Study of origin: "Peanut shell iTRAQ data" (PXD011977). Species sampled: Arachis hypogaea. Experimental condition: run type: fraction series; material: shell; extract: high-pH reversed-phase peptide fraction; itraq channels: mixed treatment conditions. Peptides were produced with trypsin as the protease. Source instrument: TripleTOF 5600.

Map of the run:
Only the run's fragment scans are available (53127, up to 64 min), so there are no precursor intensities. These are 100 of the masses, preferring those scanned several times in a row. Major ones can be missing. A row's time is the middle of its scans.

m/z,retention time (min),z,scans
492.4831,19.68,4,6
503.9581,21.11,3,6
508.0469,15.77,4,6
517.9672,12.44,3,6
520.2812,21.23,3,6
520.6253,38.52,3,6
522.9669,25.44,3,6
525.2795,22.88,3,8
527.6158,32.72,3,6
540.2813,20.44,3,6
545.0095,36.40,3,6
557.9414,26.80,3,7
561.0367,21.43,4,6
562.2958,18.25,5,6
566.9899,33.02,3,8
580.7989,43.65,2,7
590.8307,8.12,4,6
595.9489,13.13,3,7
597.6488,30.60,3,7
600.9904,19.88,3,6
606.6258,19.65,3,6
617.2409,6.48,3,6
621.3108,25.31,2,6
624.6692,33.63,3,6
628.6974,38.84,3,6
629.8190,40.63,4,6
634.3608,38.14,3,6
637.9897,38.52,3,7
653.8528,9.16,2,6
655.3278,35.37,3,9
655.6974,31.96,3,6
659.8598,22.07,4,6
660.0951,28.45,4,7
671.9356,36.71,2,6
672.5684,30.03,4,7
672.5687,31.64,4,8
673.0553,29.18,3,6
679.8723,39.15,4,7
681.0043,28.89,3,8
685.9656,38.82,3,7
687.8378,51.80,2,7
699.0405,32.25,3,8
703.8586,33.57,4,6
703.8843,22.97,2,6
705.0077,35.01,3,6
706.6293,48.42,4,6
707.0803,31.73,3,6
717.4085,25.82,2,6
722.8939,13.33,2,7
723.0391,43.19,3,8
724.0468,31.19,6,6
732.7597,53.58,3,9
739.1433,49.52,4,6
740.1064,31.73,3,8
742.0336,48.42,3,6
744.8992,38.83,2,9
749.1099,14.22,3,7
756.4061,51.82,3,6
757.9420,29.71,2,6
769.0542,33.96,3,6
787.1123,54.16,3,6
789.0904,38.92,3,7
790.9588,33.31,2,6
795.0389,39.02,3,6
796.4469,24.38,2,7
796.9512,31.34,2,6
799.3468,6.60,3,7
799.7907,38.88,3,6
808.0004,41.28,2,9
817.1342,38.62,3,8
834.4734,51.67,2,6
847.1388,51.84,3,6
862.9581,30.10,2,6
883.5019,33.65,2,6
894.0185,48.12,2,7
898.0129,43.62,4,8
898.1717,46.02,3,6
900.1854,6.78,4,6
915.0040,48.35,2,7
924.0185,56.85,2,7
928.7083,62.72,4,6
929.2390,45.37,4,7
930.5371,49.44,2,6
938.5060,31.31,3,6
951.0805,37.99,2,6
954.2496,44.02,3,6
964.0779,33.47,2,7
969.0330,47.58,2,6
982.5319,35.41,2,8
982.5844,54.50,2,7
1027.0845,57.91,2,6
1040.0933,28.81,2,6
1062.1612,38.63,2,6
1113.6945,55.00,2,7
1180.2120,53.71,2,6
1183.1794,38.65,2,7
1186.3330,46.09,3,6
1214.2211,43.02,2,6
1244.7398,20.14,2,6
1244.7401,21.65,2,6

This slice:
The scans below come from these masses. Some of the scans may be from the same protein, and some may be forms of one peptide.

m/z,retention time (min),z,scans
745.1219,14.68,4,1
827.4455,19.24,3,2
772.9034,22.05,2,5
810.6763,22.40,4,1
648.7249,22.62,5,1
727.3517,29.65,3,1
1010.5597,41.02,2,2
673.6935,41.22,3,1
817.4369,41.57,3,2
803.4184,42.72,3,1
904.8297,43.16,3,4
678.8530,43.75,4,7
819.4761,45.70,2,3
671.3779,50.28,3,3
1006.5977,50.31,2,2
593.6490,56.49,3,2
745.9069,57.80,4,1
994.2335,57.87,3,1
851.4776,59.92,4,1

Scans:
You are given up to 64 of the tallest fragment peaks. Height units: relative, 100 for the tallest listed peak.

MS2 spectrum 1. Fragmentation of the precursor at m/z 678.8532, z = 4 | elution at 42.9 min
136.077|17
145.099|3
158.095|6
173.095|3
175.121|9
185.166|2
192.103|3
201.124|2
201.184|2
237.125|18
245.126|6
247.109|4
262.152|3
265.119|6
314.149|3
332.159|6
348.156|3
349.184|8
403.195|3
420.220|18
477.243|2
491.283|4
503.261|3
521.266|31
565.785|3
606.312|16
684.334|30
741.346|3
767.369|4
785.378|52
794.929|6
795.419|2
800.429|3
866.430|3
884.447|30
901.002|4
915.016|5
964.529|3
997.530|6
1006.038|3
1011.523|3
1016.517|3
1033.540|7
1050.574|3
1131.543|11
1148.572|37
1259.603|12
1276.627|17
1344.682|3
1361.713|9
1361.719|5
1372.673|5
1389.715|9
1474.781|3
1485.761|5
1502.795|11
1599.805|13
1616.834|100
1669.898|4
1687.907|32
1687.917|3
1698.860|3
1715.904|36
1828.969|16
First choice: (itraq8)-WDRRDDQILNVLVTYTASSR (confidence 99%)
Fragment assignments: {"136.08": "imm Y", "158.10": "y1-NH3", "175.12": "y1", "201.12": "VT internal", "245.13": "y2-NH3", "247.11": "TY-H2O internal", "262.15": "y2", "265.12": "TY internal", "332.16": "y3-NH3", "349.18": "y3", "403.20": "y4-NH3", "420.22": "y4", "491.28": "b1", "503.26": "y5-H2O", "521.27": "y5", "565.79": "b6-H2O 2+", "606.31": "b2", "684.33": "y6", "767.37": "y7-H2O", "785.38": "y7", "866.43": "y8-H2O", "884.45": "y8", "915.02": "b12 2+", "964.53": "b13 2+", "997.53": "y9", "1006.04": "b14-H2O 2+", "1016.52": "b5-NH3", "1033.54": "b5", "1131.54": "b6-NH3", "1148.57": "b6", "1259.60": "b7-NH3", "1276.63": "b7", "1361.72": "a8", "1372.67": "b8-NH3", "1389.72": "b8", "1485.76": "b9-NH3", "1502.80": "b9", "1599.81": "b10-NH3", "1616.83": "b10", "1687.92": "a11", "1698.86": "b11-NH3", "1715.90": "b11", "1828.97": "b12"}

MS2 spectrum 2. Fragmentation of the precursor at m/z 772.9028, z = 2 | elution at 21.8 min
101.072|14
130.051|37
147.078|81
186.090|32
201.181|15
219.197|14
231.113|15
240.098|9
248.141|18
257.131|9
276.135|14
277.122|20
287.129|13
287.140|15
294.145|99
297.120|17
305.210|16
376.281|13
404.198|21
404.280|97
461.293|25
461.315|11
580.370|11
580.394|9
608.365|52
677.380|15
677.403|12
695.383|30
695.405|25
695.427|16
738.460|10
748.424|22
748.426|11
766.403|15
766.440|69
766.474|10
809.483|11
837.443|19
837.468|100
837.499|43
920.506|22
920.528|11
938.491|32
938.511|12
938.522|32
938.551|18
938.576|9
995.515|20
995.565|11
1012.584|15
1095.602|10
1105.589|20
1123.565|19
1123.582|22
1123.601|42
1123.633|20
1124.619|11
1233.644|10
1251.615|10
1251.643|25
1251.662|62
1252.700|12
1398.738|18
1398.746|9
First choice: (itraq8)-VGFSAATGQQFQ (confidence 99%)
Fragment assignments: {"101.07": "imm Q", "130.05": "y1-NH3", "147.08": "y1", "276.14": "y2-H2O", "277.12": "y2-NH3", "294.15": "y2", "305.21": "intact tag", "376.28": "a1", "404.28": "b1", "580.37": "a3", "608.37": "b3", "677.40": "b4-H2O", "695.41": "b4", "748.43": "b5-H2O", "766.44": "b5", "809.48": "a6", "837.47": "b6", "920.51": "b7-H2O", "938.52": "b7", "995.57": "b8", "1095.60": "a9", "1105.59": "b9-H2O", "1123.60": "b9", "1233.64": "b10-H2O", "1251.66": "b10", "1398.74": "b11"}

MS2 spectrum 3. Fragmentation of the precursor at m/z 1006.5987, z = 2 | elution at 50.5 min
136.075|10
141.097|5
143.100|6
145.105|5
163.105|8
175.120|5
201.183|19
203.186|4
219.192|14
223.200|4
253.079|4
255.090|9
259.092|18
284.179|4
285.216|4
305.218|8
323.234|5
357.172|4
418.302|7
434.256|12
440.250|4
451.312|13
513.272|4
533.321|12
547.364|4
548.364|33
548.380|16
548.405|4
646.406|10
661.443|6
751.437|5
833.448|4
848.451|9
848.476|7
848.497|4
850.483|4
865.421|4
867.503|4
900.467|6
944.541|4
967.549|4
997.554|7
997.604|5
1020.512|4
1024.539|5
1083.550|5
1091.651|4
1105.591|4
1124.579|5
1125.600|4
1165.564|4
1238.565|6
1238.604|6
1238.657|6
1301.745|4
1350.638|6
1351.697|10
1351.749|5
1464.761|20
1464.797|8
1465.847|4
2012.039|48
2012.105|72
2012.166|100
First choice: (itraq8)-EVLSDFENLLPK(itraq8) (confidence 99%)
Fragment assignments: {"434.26": "b1", "451.31": "y1", "533.32": "b2", "548.36": "y2", "646.41": "b3", "661.44": "y3", "848.48": "b5", "997.55": "prec-H2O 2+", "1124.58": "b7", "1238.60": "b8", "1351.70": "b9", "1464.80": "b10"}

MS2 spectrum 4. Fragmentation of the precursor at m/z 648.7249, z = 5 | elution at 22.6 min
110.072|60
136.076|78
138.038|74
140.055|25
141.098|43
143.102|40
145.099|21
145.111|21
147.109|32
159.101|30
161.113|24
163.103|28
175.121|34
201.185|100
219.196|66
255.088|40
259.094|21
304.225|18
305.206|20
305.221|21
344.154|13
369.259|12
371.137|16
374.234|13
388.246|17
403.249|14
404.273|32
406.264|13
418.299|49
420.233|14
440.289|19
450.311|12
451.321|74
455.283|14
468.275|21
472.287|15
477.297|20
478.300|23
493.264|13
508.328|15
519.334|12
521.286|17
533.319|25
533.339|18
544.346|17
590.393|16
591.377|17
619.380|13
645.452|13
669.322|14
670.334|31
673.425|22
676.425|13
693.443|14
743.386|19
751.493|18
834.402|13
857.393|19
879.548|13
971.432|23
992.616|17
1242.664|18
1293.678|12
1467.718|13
First choice: (itraq8)-K(itraq8)GDFADENNATTESDIEETLK(itraq8) (confidence 60%)
Fragment assignments: {"369.26": "b1 2+", "451.32": "y1", "455.28": "b3 2+", "743.39": "b8 2+"}

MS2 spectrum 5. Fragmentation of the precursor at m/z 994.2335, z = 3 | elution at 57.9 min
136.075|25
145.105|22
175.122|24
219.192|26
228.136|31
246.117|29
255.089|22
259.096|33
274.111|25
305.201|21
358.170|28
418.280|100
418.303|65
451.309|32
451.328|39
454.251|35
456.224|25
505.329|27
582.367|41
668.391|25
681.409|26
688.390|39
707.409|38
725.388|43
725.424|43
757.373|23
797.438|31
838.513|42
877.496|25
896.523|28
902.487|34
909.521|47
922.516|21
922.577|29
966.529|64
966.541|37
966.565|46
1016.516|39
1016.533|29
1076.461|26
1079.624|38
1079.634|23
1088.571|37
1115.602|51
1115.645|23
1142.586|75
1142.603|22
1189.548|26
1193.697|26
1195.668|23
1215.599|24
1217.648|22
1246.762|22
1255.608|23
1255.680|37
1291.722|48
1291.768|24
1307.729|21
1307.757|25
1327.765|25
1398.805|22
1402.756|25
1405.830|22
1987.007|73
First choice: (itraq8)-TVTTSYNALFLGSANTLLQVMK(itraq8) (confidence 90%)
Fragment assignments: {"136.08": "imm Y", "505.33": "b2", "582.37": "y2", "922.58": "y5", "1142.60": "b8", "1255.68": "b9", "1402.76": "b10"}

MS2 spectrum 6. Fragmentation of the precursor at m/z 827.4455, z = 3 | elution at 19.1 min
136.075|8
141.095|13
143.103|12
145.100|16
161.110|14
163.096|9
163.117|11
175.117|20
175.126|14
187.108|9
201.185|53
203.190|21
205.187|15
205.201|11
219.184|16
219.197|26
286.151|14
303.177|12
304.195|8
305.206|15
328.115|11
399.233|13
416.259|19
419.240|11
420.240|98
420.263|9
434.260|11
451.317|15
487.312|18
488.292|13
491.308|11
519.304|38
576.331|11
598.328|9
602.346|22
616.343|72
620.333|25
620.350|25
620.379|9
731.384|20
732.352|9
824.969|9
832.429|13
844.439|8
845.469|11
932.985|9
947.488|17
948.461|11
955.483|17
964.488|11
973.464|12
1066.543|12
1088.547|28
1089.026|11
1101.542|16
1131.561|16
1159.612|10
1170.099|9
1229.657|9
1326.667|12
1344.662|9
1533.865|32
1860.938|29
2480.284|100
First choice: (itraq8)-DVTPDDK(itraq8)QELDEALQR (confidence 99%)
Fragment assignments: {"175.12": "y1", "286.15": "y2-NH3", "303.18": "y2", "399.23": "y3-NH3", "416.26": "y3", "420.24": "b1", "491.31": "a2", "519.30": "b2", "598.33": "y5-H2O", "602.35": "b3-H2O", "616.34": "y5", "620.35": "b3", "832.43": "b5", "844.44": "y7", "932.99": "b11 2+", "955.48": "y8-H2O", "1101.54": "y9", "1533.87": "y10", "1860.94": "y13", "2480.28": "prec"}

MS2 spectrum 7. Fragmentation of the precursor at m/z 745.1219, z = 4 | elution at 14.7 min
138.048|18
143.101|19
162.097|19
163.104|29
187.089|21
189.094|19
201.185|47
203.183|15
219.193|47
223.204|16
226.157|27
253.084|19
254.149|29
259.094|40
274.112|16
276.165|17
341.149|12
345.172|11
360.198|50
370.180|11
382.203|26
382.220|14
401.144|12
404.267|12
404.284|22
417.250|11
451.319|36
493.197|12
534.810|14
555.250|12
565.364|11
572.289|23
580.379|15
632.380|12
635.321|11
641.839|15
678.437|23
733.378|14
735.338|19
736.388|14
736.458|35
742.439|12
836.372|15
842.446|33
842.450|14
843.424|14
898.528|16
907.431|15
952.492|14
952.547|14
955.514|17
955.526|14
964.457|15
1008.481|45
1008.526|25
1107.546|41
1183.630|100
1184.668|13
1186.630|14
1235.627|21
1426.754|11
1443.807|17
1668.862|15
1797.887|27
First choice: (itraq8)-REHDLLDVSGQNEEVSEGVEK(itraq8) (confidence 90%)
Fragment assignments: {"451.32": "y1", "534.81": "b6 2+", "736.46": "y4", "842.45": "b4", "955.53": "b5", "1183.63": "b7", "1426.75": "b10", "1668.86": "b12", "1797.89": "b13"}

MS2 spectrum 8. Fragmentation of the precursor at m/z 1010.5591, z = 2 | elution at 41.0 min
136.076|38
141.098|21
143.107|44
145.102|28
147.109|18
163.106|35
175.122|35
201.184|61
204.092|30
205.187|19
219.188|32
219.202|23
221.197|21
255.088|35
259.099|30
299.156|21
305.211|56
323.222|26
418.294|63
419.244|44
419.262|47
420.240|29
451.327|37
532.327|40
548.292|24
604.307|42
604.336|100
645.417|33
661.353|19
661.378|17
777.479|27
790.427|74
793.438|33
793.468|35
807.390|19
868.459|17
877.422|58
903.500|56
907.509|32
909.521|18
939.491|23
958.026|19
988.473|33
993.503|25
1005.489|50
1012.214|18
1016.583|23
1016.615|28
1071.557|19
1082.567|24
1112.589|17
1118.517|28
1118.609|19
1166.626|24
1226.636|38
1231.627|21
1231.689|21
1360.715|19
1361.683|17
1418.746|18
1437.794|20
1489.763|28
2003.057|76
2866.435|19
First choice: (itraq8)-IGGLMMYGVPNMK(itraq8) isolated at M+1 (confidence 45%)
Fragment assignments: {"136.08": "imm Y", "305.21": "intact tag", "418.29": "b1", "451.33": "y1", "532.33": "b3", "548.29": "y7-NH3 2+", "645.42": "b4", "793.47": "y4", "907.51": "b6", "1112.59": "y7", "1226.64": "b9"}

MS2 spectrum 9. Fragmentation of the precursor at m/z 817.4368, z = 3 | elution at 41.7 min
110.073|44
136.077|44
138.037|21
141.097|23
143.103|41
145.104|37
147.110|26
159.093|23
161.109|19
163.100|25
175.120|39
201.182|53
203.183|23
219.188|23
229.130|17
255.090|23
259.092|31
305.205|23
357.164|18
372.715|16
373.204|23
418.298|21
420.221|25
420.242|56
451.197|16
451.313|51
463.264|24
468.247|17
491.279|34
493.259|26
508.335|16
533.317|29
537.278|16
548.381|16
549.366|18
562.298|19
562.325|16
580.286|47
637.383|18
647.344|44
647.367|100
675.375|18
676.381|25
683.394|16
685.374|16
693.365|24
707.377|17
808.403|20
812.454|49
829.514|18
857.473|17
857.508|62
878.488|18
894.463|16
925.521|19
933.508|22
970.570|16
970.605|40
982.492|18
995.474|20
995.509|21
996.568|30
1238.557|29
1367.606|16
First choice: (itraq8)-DLNPLLLENETSNISGFNR (confidence 99%)
Fragment assignments: {"175.12": "y1", "420.24": "b1", "493.26": "y4", "533.32": "b2", "580.29": "y5", "647.37": "b3", "693.37": "y6", "829.51": "a5", "857.51": "b5", "970.61": "b6", "995.47": "y9", "1238.56": "y11", "1367.61": "y12"}

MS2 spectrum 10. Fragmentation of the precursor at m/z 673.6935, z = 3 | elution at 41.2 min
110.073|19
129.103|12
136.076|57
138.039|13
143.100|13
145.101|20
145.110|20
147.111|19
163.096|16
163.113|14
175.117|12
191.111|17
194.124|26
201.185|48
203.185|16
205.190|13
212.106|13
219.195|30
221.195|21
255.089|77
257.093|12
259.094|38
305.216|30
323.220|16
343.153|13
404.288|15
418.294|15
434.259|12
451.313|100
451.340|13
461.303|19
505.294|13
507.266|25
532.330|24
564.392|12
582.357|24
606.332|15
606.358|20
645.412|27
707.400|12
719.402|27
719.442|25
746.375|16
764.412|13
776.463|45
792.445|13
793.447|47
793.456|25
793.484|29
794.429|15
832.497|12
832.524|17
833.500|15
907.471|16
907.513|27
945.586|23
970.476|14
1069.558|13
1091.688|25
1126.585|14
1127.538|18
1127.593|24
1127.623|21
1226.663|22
First choice: (itraq8)-IGGLMMYGVPNMK(itraq8) (confidence 99%)
Fragment assignments: {"136.08": "imm Y", "418.29": "b1", "451.31": "y1", "532.33": "b3", "582.36": "y2", "645.41": "b4", "776.46": "b5", "793.46": "y4", "907.51": "b6", "1127.59": "b8", "1226.66": "b9"}

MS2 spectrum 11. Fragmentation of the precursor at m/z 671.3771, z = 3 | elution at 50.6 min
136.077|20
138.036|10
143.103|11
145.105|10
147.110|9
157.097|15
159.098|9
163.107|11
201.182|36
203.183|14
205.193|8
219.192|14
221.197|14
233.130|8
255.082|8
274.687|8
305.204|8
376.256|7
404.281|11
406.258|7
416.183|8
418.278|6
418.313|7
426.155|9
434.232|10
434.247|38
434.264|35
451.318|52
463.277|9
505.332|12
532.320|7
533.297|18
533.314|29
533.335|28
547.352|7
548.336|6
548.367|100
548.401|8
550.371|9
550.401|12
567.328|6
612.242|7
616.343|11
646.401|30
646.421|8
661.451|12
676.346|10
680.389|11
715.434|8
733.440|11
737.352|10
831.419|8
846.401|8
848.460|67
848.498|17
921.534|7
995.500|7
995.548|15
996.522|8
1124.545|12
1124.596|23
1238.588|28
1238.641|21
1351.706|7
Same neutral mass as scan 3, at another charge and at about the same time. Recurring here: scan 3's b2, b3, b5, b7, b9, y1, y2 and y3.
First choice: (itraq8)-EVLSDFENLLPK(itraq8) (confidence 99%)
Fragment assignments: {"274.69": "y2 2+", "406.26": "a1", "434.25": "b1", "451.32": "y1", "505.33": "a2", "533.31": "b2", "548.37": "y2", "646.40": "b3", "661.45": "y3", "715.43": "b4-H2O", "733.44": "b4", "848.46": "b5", "995.55": "b6", "1124.60": "b7", "1238.64": "b8", "1351.71": "b9"}

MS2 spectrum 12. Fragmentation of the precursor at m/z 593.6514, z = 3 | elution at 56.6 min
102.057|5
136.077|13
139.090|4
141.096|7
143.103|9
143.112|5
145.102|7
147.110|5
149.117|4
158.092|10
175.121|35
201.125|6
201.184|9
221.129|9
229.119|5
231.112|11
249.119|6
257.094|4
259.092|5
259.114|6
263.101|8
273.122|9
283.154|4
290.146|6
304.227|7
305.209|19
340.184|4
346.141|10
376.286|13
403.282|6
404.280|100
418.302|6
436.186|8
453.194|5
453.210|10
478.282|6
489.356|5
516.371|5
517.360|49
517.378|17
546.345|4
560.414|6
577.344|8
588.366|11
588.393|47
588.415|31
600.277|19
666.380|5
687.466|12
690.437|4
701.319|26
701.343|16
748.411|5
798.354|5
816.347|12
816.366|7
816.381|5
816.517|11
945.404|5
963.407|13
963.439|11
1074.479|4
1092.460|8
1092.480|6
First choice: (itraq8)-VIAVEFDTFYDR (confidence 99%)
Fragment assignments: {"136.08": "imm Y", "158.09": "y1-NH3", "175.12": "y1", "229.12": "VE internal", "263.10": "FD internal", "273.12": "y2-NH3", "290.15": "y2", "305.21": "intact tag", "376.29": "a1", "404.28": "b1", "436.19": "y3-NH3", "453.21": "y3", "517.36": "b2", "560.41": "a3", "588.39": "b3", "600.28": "y4", "687.47": "b4", "701.32": "y5", "798.35": "y6-H2O", "816.35": "y6", "816.52": "b5", "945.40": "y7-H2O", "963.41": "y7", "1092.46": "y8"}

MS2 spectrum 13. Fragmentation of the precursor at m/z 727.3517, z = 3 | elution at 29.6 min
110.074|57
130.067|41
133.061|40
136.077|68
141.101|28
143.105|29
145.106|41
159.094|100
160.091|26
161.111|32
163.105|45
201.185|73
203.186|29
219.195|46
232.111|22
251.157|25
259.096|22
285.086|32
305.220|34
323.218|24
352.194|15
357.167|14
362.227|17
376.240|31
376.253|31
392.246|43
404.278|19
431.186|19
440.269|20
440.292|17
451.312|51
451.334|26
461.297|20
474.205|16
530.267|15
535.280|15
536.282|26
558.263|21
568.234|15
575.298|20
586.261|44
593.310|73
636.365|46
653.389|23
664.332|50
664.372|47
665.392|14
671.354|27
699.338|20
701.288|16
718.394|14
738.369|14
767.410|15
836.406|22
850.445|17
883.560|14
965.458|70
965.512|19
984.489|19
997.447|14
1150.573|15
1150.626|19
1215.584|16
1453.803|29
First choice: (itraq8)-SSNAWDPSYTHIGIDVN (confidence 45%)
Fragment assignments: {"110.07": "imm H", "133.06": "y1", "136.08": "imm Y", "159.09": "imm W", "392.25": "b1", "575.30": "b3-H2O", "586.26": "PSYTH internal", "593.31": "b3", "767.41": "y7", "850.45": "b5", "965.46": "b6", "1215.58": "y11"}

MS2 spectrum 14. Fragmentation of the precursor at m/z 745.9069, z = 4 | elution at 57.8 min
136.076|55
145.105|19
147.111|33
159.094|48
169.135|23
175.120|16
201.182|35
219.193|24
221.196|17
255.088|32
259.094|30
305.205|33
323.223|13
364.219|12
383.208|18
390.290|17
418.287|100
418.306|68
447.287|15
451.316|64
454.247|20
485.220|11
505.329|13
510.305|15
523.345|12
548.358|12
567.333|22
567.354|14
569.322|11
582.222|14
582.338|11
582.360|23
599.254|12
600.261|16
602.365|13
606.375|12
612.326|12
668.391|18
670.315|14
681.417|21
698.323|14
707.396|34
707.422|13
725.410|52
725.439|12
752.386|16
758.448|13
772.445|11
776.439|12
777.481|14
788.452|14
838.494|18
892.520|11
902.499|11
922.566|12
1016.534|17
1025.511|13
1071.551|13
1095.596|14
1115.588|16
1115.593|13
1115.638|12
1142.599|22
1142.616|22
The same neutral mass as scan 5, in a different charge state and at about the same time. The peaks in common include that scan's b2, b8, y2 and y5.
First choice: (itraq8)-TVTTSYNALFLGSANTLLQVMK(itraq8) (confidence 90%)
Fragment assignments: {"136.08": "imm Y", "451.32": "y1", "505.33": "b2", "582.36": "y2", "606.38": "b3", "681.42": "y3", "707.42": "b4", "776.44": "b5-H2O", "922.57": "y5", "1071.55": "b7", "1142.60": "b8"}

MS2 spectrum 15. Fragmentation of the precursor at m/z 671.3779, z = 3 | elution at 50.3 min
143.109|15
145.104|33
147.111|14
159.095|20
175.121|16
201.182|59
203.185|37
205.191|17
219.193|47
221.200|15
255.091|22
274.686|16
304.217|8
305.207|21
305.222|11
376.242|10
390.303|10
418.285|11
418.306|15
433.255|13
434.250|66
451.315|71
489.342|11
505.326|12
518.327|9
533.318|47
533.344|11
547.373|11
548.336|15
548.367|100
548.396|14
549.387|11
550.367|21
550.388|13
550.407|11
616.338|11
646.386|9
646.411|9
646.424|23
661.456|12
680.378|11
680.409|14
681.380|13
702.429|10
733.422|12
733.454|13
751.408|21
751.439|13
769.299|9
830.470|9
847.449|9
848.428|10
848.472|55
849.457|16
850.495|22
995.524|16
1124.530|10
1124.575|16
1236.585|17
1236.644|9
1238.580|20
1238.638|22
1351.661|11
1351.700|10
Same precursor as scan 11 and at about the same time. Recurring here: that scan's b5, b7, b8, b9, y1, y2, y2 2+ and y3.
First choice: (itraq8)-EVLSDFENLLPK(itraq8) (confidence 99%)
Fragment assignments: {"274.69": "y2 2+", "434.25": "b1", "451.32": "y1", "505.33": "a2", "533.32": "b2", "548.37": "y2", "646.41": "b3", "661.46": "y3", "733.45": "b4", "830.47": "b5-H2O", "848.47": "b5", "995.52": "b6", "1124.58": "b7", "1238.64": "b8", "1351.70": "b9"}

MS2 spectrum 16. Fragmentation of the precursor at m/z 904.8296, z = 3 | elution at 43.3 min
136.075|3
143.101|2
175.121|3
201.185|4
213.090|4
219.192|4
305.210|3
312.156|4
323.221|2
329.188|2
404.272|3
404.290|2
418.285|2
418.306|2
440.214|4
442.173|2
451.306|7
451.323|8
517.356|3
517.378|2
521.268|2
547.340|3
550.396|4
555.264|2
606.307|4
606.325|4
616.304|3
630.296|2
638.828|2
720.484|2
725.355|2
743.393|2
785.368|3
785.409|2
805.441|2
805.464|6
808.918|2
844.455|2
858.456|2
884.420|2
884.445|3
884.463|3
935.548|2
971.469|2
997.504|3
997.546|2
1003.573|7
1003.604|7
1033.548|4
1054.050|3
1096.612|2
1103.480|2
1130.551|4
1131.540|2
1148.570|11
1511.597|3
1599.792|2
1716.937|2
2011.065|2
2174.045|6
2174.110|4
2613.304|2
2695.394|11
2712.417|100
The same neutral mass as scan 1, at another charge and at about the same time. The peaks in common include that scan's b2, b5, b6, y1, y5, y7, y8 and y9.
First choice: (itraq8)-WDRRDDQILNVLVTYTASSR (confidence 99%)
Fragment assignments: {"136.08": "imm Y", "175.12": "y1", "305.21": "intact tag", "521.27": "y5", "606.33": "b2", "630.30": "b7-NH3 2+", "638.83": "b7 2+", "743.39": "b9-NH3 2+", "785.37": "y7", "808.92": "b10 2+", "858.46": "b11 2+", "884.45": "y8", "997.55": "y9", "1033.55": "b5", "1054.05": "y18 2+", "1096.61": "y10", "1130.55": "b6-H2O", "1131.54": "b6-NH3", "1148.57": "b6", "1599.79": "b10-NH3", "2011.07": "b14-H2O"}

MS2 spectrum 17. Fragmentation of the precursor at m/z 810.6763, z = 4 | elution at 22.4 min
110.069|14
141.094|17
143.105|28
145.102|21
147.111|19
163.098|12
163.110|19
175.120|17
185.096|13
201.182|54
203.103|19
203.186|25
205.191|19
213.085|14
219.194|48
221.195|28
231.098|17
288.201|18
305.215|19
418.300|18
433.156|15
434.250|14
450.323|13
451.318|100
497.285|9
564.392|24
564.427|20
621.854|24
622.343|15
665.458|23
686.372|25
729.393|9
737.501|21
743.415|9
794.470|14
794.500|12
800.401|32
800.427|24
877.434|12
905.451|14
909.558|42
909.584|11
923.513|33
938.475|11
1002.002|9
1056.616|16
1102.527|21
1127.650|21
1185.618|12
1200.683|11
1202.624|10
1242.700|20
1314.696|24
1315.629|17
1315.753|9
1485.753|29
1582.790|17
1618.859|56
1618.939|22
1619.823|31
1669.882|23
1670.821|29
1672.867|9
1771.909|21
First choice: (itraq8)-K(itraq8)GDFADENNATTESDIEETLK(itraq8) (confidence 99%)
Fragment assignments: {"305.22": "intact tag", "433.16": "TESD internal", "451.32": "y1", "564.39": "y2", "621.85": "b6 2+", "665.46": "y3", "686.37": "b7 2+", "737.50": "b1", "794.50": "y4", "800.43": "b9 2+", "909.56": "b3", "1056.62": "b4", "1102.53": "b15 2+", "1127.65": "b5", "1242.70": "b6", "1485.75": "b8", "1582.79": "b9-NH3", "1771.91": "b11"}

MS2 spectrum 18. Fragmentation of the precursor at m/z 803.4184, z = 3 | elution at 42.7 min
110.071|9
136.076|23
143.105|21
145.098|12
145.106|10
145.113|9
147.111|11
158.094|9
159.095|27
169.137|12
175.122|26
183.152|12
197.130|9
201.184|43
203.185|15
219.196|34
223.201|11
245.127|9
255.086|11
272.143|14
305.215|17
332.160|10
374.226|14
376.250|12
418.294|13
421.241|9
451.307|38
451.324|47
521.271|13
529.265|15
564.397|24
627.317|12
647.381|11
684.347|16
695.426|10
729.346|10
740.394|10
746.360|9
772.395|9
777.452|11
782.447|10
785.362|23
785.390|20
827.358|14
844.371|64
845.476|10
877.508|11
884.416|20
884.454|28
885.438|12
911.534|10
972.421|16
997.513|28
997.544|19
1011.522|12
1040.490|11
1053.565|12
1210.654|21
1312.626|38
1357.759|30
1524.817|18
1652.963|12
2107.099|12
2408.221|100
Compared with scan 1, this peptide measures about 304.15 Da lighter. Recurring here: scan 1's y1, y5, y6, y7, y8 and y9. Shifted by that mass: that scan's b12 to 1524.82.
First choice: WDRRDDQILNVLVTYTASSR (confidence 99%)
Fragment assignments: {"136.08": "imm Y", "158.09": "y1-NH3", "159.10": "imm W", "175.12": "y1", "245.13": "y2-NH3", "332.16": "y3-NH3", "521.27": "y5", "684.35": "y6", "729.35": "b5", "785.39": "y7", "827.36": "b6-NH3", "844.37": "b6", "884.45": "y8", "972.42": "b7", "997.54": "y9", "1210.65": "y11", "1312.63": "b10", "1524.82": "b12", "2107.10": "y18"}

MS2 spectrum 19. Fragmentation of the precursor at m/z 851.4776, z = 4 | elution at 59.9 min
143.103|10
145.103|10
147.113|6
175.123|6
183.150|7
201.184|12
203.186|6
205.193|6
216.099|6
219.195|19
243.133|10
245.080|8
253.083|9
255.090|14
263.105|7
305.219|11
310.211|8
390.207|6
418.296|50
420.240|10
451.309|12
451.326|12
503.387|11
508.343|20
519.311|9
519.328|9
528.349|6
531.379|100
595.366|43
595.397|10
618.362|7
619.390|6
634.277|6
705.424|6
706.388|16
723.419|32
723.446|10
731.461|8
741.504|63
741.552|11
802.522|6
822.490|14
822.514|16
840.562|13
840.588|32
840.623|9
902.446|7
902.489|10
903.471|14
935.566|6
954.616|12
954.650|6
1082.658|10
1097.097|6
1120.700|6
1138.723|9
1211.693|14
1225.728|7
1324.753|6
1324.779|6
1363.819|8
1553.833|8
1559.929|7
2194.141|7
First choice: (itraq8)-LLPIVNTTSSDSGAFDGVLEFLVQSGK(itraq8) (confidence 99%)
Fragment assignments: {"216.10": "NT internal", "243.13": "LE internal", "310.21": "PIV internal", "418.30": "b1", "451.33": "y1", "503.39": "a2", "508.34": "y2", "531.38": "b2", "595.37": "y3", "705.42": "y4-H2O", "723.42": "y4", "741.50": "b4", "822.49": "y5", "840.59": "b5", "935.57": "y6", "954.62": "b6", "1082.66": "y7", "1138.72": "b8-H2O", "1211.69": "y8", "1225.73": "b9-H2O", "1324.78": "y9"}

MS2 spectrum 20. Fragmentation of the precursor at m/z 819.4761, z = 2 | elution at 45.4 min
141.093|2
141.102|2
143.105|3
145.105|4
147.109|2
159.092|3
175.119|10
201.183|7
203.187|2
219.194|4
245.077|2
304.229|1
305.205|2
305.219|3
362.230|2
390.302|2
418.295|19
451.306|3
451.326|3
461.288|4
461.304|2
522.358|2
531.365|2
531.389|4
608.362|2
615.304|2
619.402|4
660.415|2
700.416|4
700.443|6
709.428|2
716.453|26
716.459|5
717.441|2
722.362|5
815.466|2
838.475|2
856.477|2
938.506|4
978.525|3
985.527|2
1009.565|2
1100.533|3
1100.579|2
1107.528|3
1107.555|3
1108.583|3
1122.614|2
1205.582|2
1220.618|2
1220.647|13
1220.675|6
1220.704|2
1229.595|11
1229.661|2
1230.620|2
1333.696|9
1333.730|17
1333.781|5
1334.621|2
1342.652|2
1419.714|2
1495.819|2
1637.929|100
First choice: (itraq8)-LIEYDALLLDR (confidence 99%)
Fragment assignments: {"175.12": "y1", "390.30": "a1", "418.30": "b1", "531.39": "b2", "660.42": "b3", "700.44": "y6", "815.47": "y7", "938.51": "b5", "978.53": "y8", "1009.57": "b6", "1107.56": "y9", "1122.61": "b7", "1220.65": "y10", "1637.93": "prec"}

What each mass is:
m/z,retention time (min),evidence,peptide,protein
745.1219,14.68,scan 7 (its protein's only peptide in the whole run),(itraq8)-REHDLLDVSGQNEEVSEGVEK(itraq8),EF-hand domain-containing protein (A0A445CID3) (rests on one peptide)
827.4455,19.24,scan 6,(itraq8)-DVTPDDK(itraq8)QELDEALQR,phosphoenolpyruvate carboxylase (A0A445A3P9)
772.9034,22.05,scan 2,(itraq8)-VGFSAATGQQFQ,Lectin (A0A444XSL0)
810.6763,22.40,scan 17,(itraq8)-K(itraq8)GDFADENNATTESDIEETLK(itraq8),phosphoenolpyruvate carboxylase (A0A445A3P9)
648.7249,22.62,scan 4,(itraq8)-K(itraq8)GDFADENNATTESDIEETLK(itraq8) (uncertain),"phosphoenolpyruvate carboxylase (A0A445A3P9), if the peptide is right"
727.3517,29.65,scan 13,(itraq8)-SSNAWDPSYTHIGIDVN (only a guess),"Lectin (A0A444XSL0), if the peptide is right"
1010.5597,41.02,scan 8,(itraq8)-IGGLMMYGVPNMK(itraq8) isolated at M+1 (only a guess),"glutamate synthase (NADH) (A0A445BSF0), if the peptide is right"
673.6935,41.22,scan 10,(itraq8)-IGGLMMYGVPNMK(itraq8),glutamate synthase (NADH) (A0A445BSF0)
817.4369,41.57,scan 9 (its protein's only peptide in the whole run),(itraq8)-DLNPLLLENETSNISGFNR,Uncharacterized protein (A0A445DCW0) (rests on one peptide)
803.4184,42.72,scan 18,WDRRDDQILNVLVTYTASSR,Lectin (A0A444XSL0)
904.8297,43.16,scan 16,(itraq8)-WDRRDDQILNVLVTYTASSR,Lectin (A0A444XSL0)
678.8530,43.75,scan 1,(itraq8)-WDRRDDQILNVLVTYTASSR,Lectin (A0A444XSL0)
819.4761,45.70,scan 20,(itraq8)-LIEYDALLLDR,phosphoenolpyruvate carboxylase (A0A445A3P9)
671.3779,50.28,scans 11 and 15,(itraq8)-EVLSDFENLLPK(itraq8),glutamate synthase (NADH) (A0A445BSF0)
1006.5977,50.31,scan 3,(itraq8)-EVLSDFENLLPK(itraq8),glutamate synthase (NADH) (A0A445BSF0)
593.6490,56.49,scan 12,(itraq8)-VIAVEFDTFYDR,Lectin (A0A444XSL0)
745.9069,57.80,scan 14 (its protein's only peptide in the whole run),(itraq8)-TVTTSYNALFLGSANTLLQVMK(itraq8),FAD-binding PCMH-type domain-containing protein (A0A444ZT41) (rests on one peptide)
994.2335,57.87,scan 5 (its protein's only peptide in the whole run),(itraq8)-TVTTSYNALFLGSANTLLQVMK(itraq8),FAD-binding PCMH-type domain-containing protein (A0A444ZT41) (rests on one peptide)
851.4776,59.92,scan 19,(itraq8)-LLPIVNTTSSDSGAFDGVLEFLVQSGK(itraq8),glutamate synthase (NADH) (A0A445BSF0)

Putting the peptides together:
- Scans 1, 2, 12, 16 and 18: 3 peptides of Lectin (Ahy_B09g098987, A0A444XSL0). These scans cover residues 142-153, 180-199 and 231-242 of its 274 residues. Scan 13 may belong here too.
- Scans 3, 10, 11, 15 and 19: 3 peptides of glutamate synthase (NADH) (Ahy_A08g038034, A0A445BSF0). These scans cover residues 446-472, 1667-1678 and 1940-1952 of its 2276 residues. Scan 8 may belong here too.
- Scans 6, 17 and 20: 3 peptides of phosphoenolpyruvate carboxylase (Ahy_B03g066319, A0A445A3P9). These scans cover residues 29-39, 122-142 and 198-213 of its 966 residues. Scan 4 may belong here too.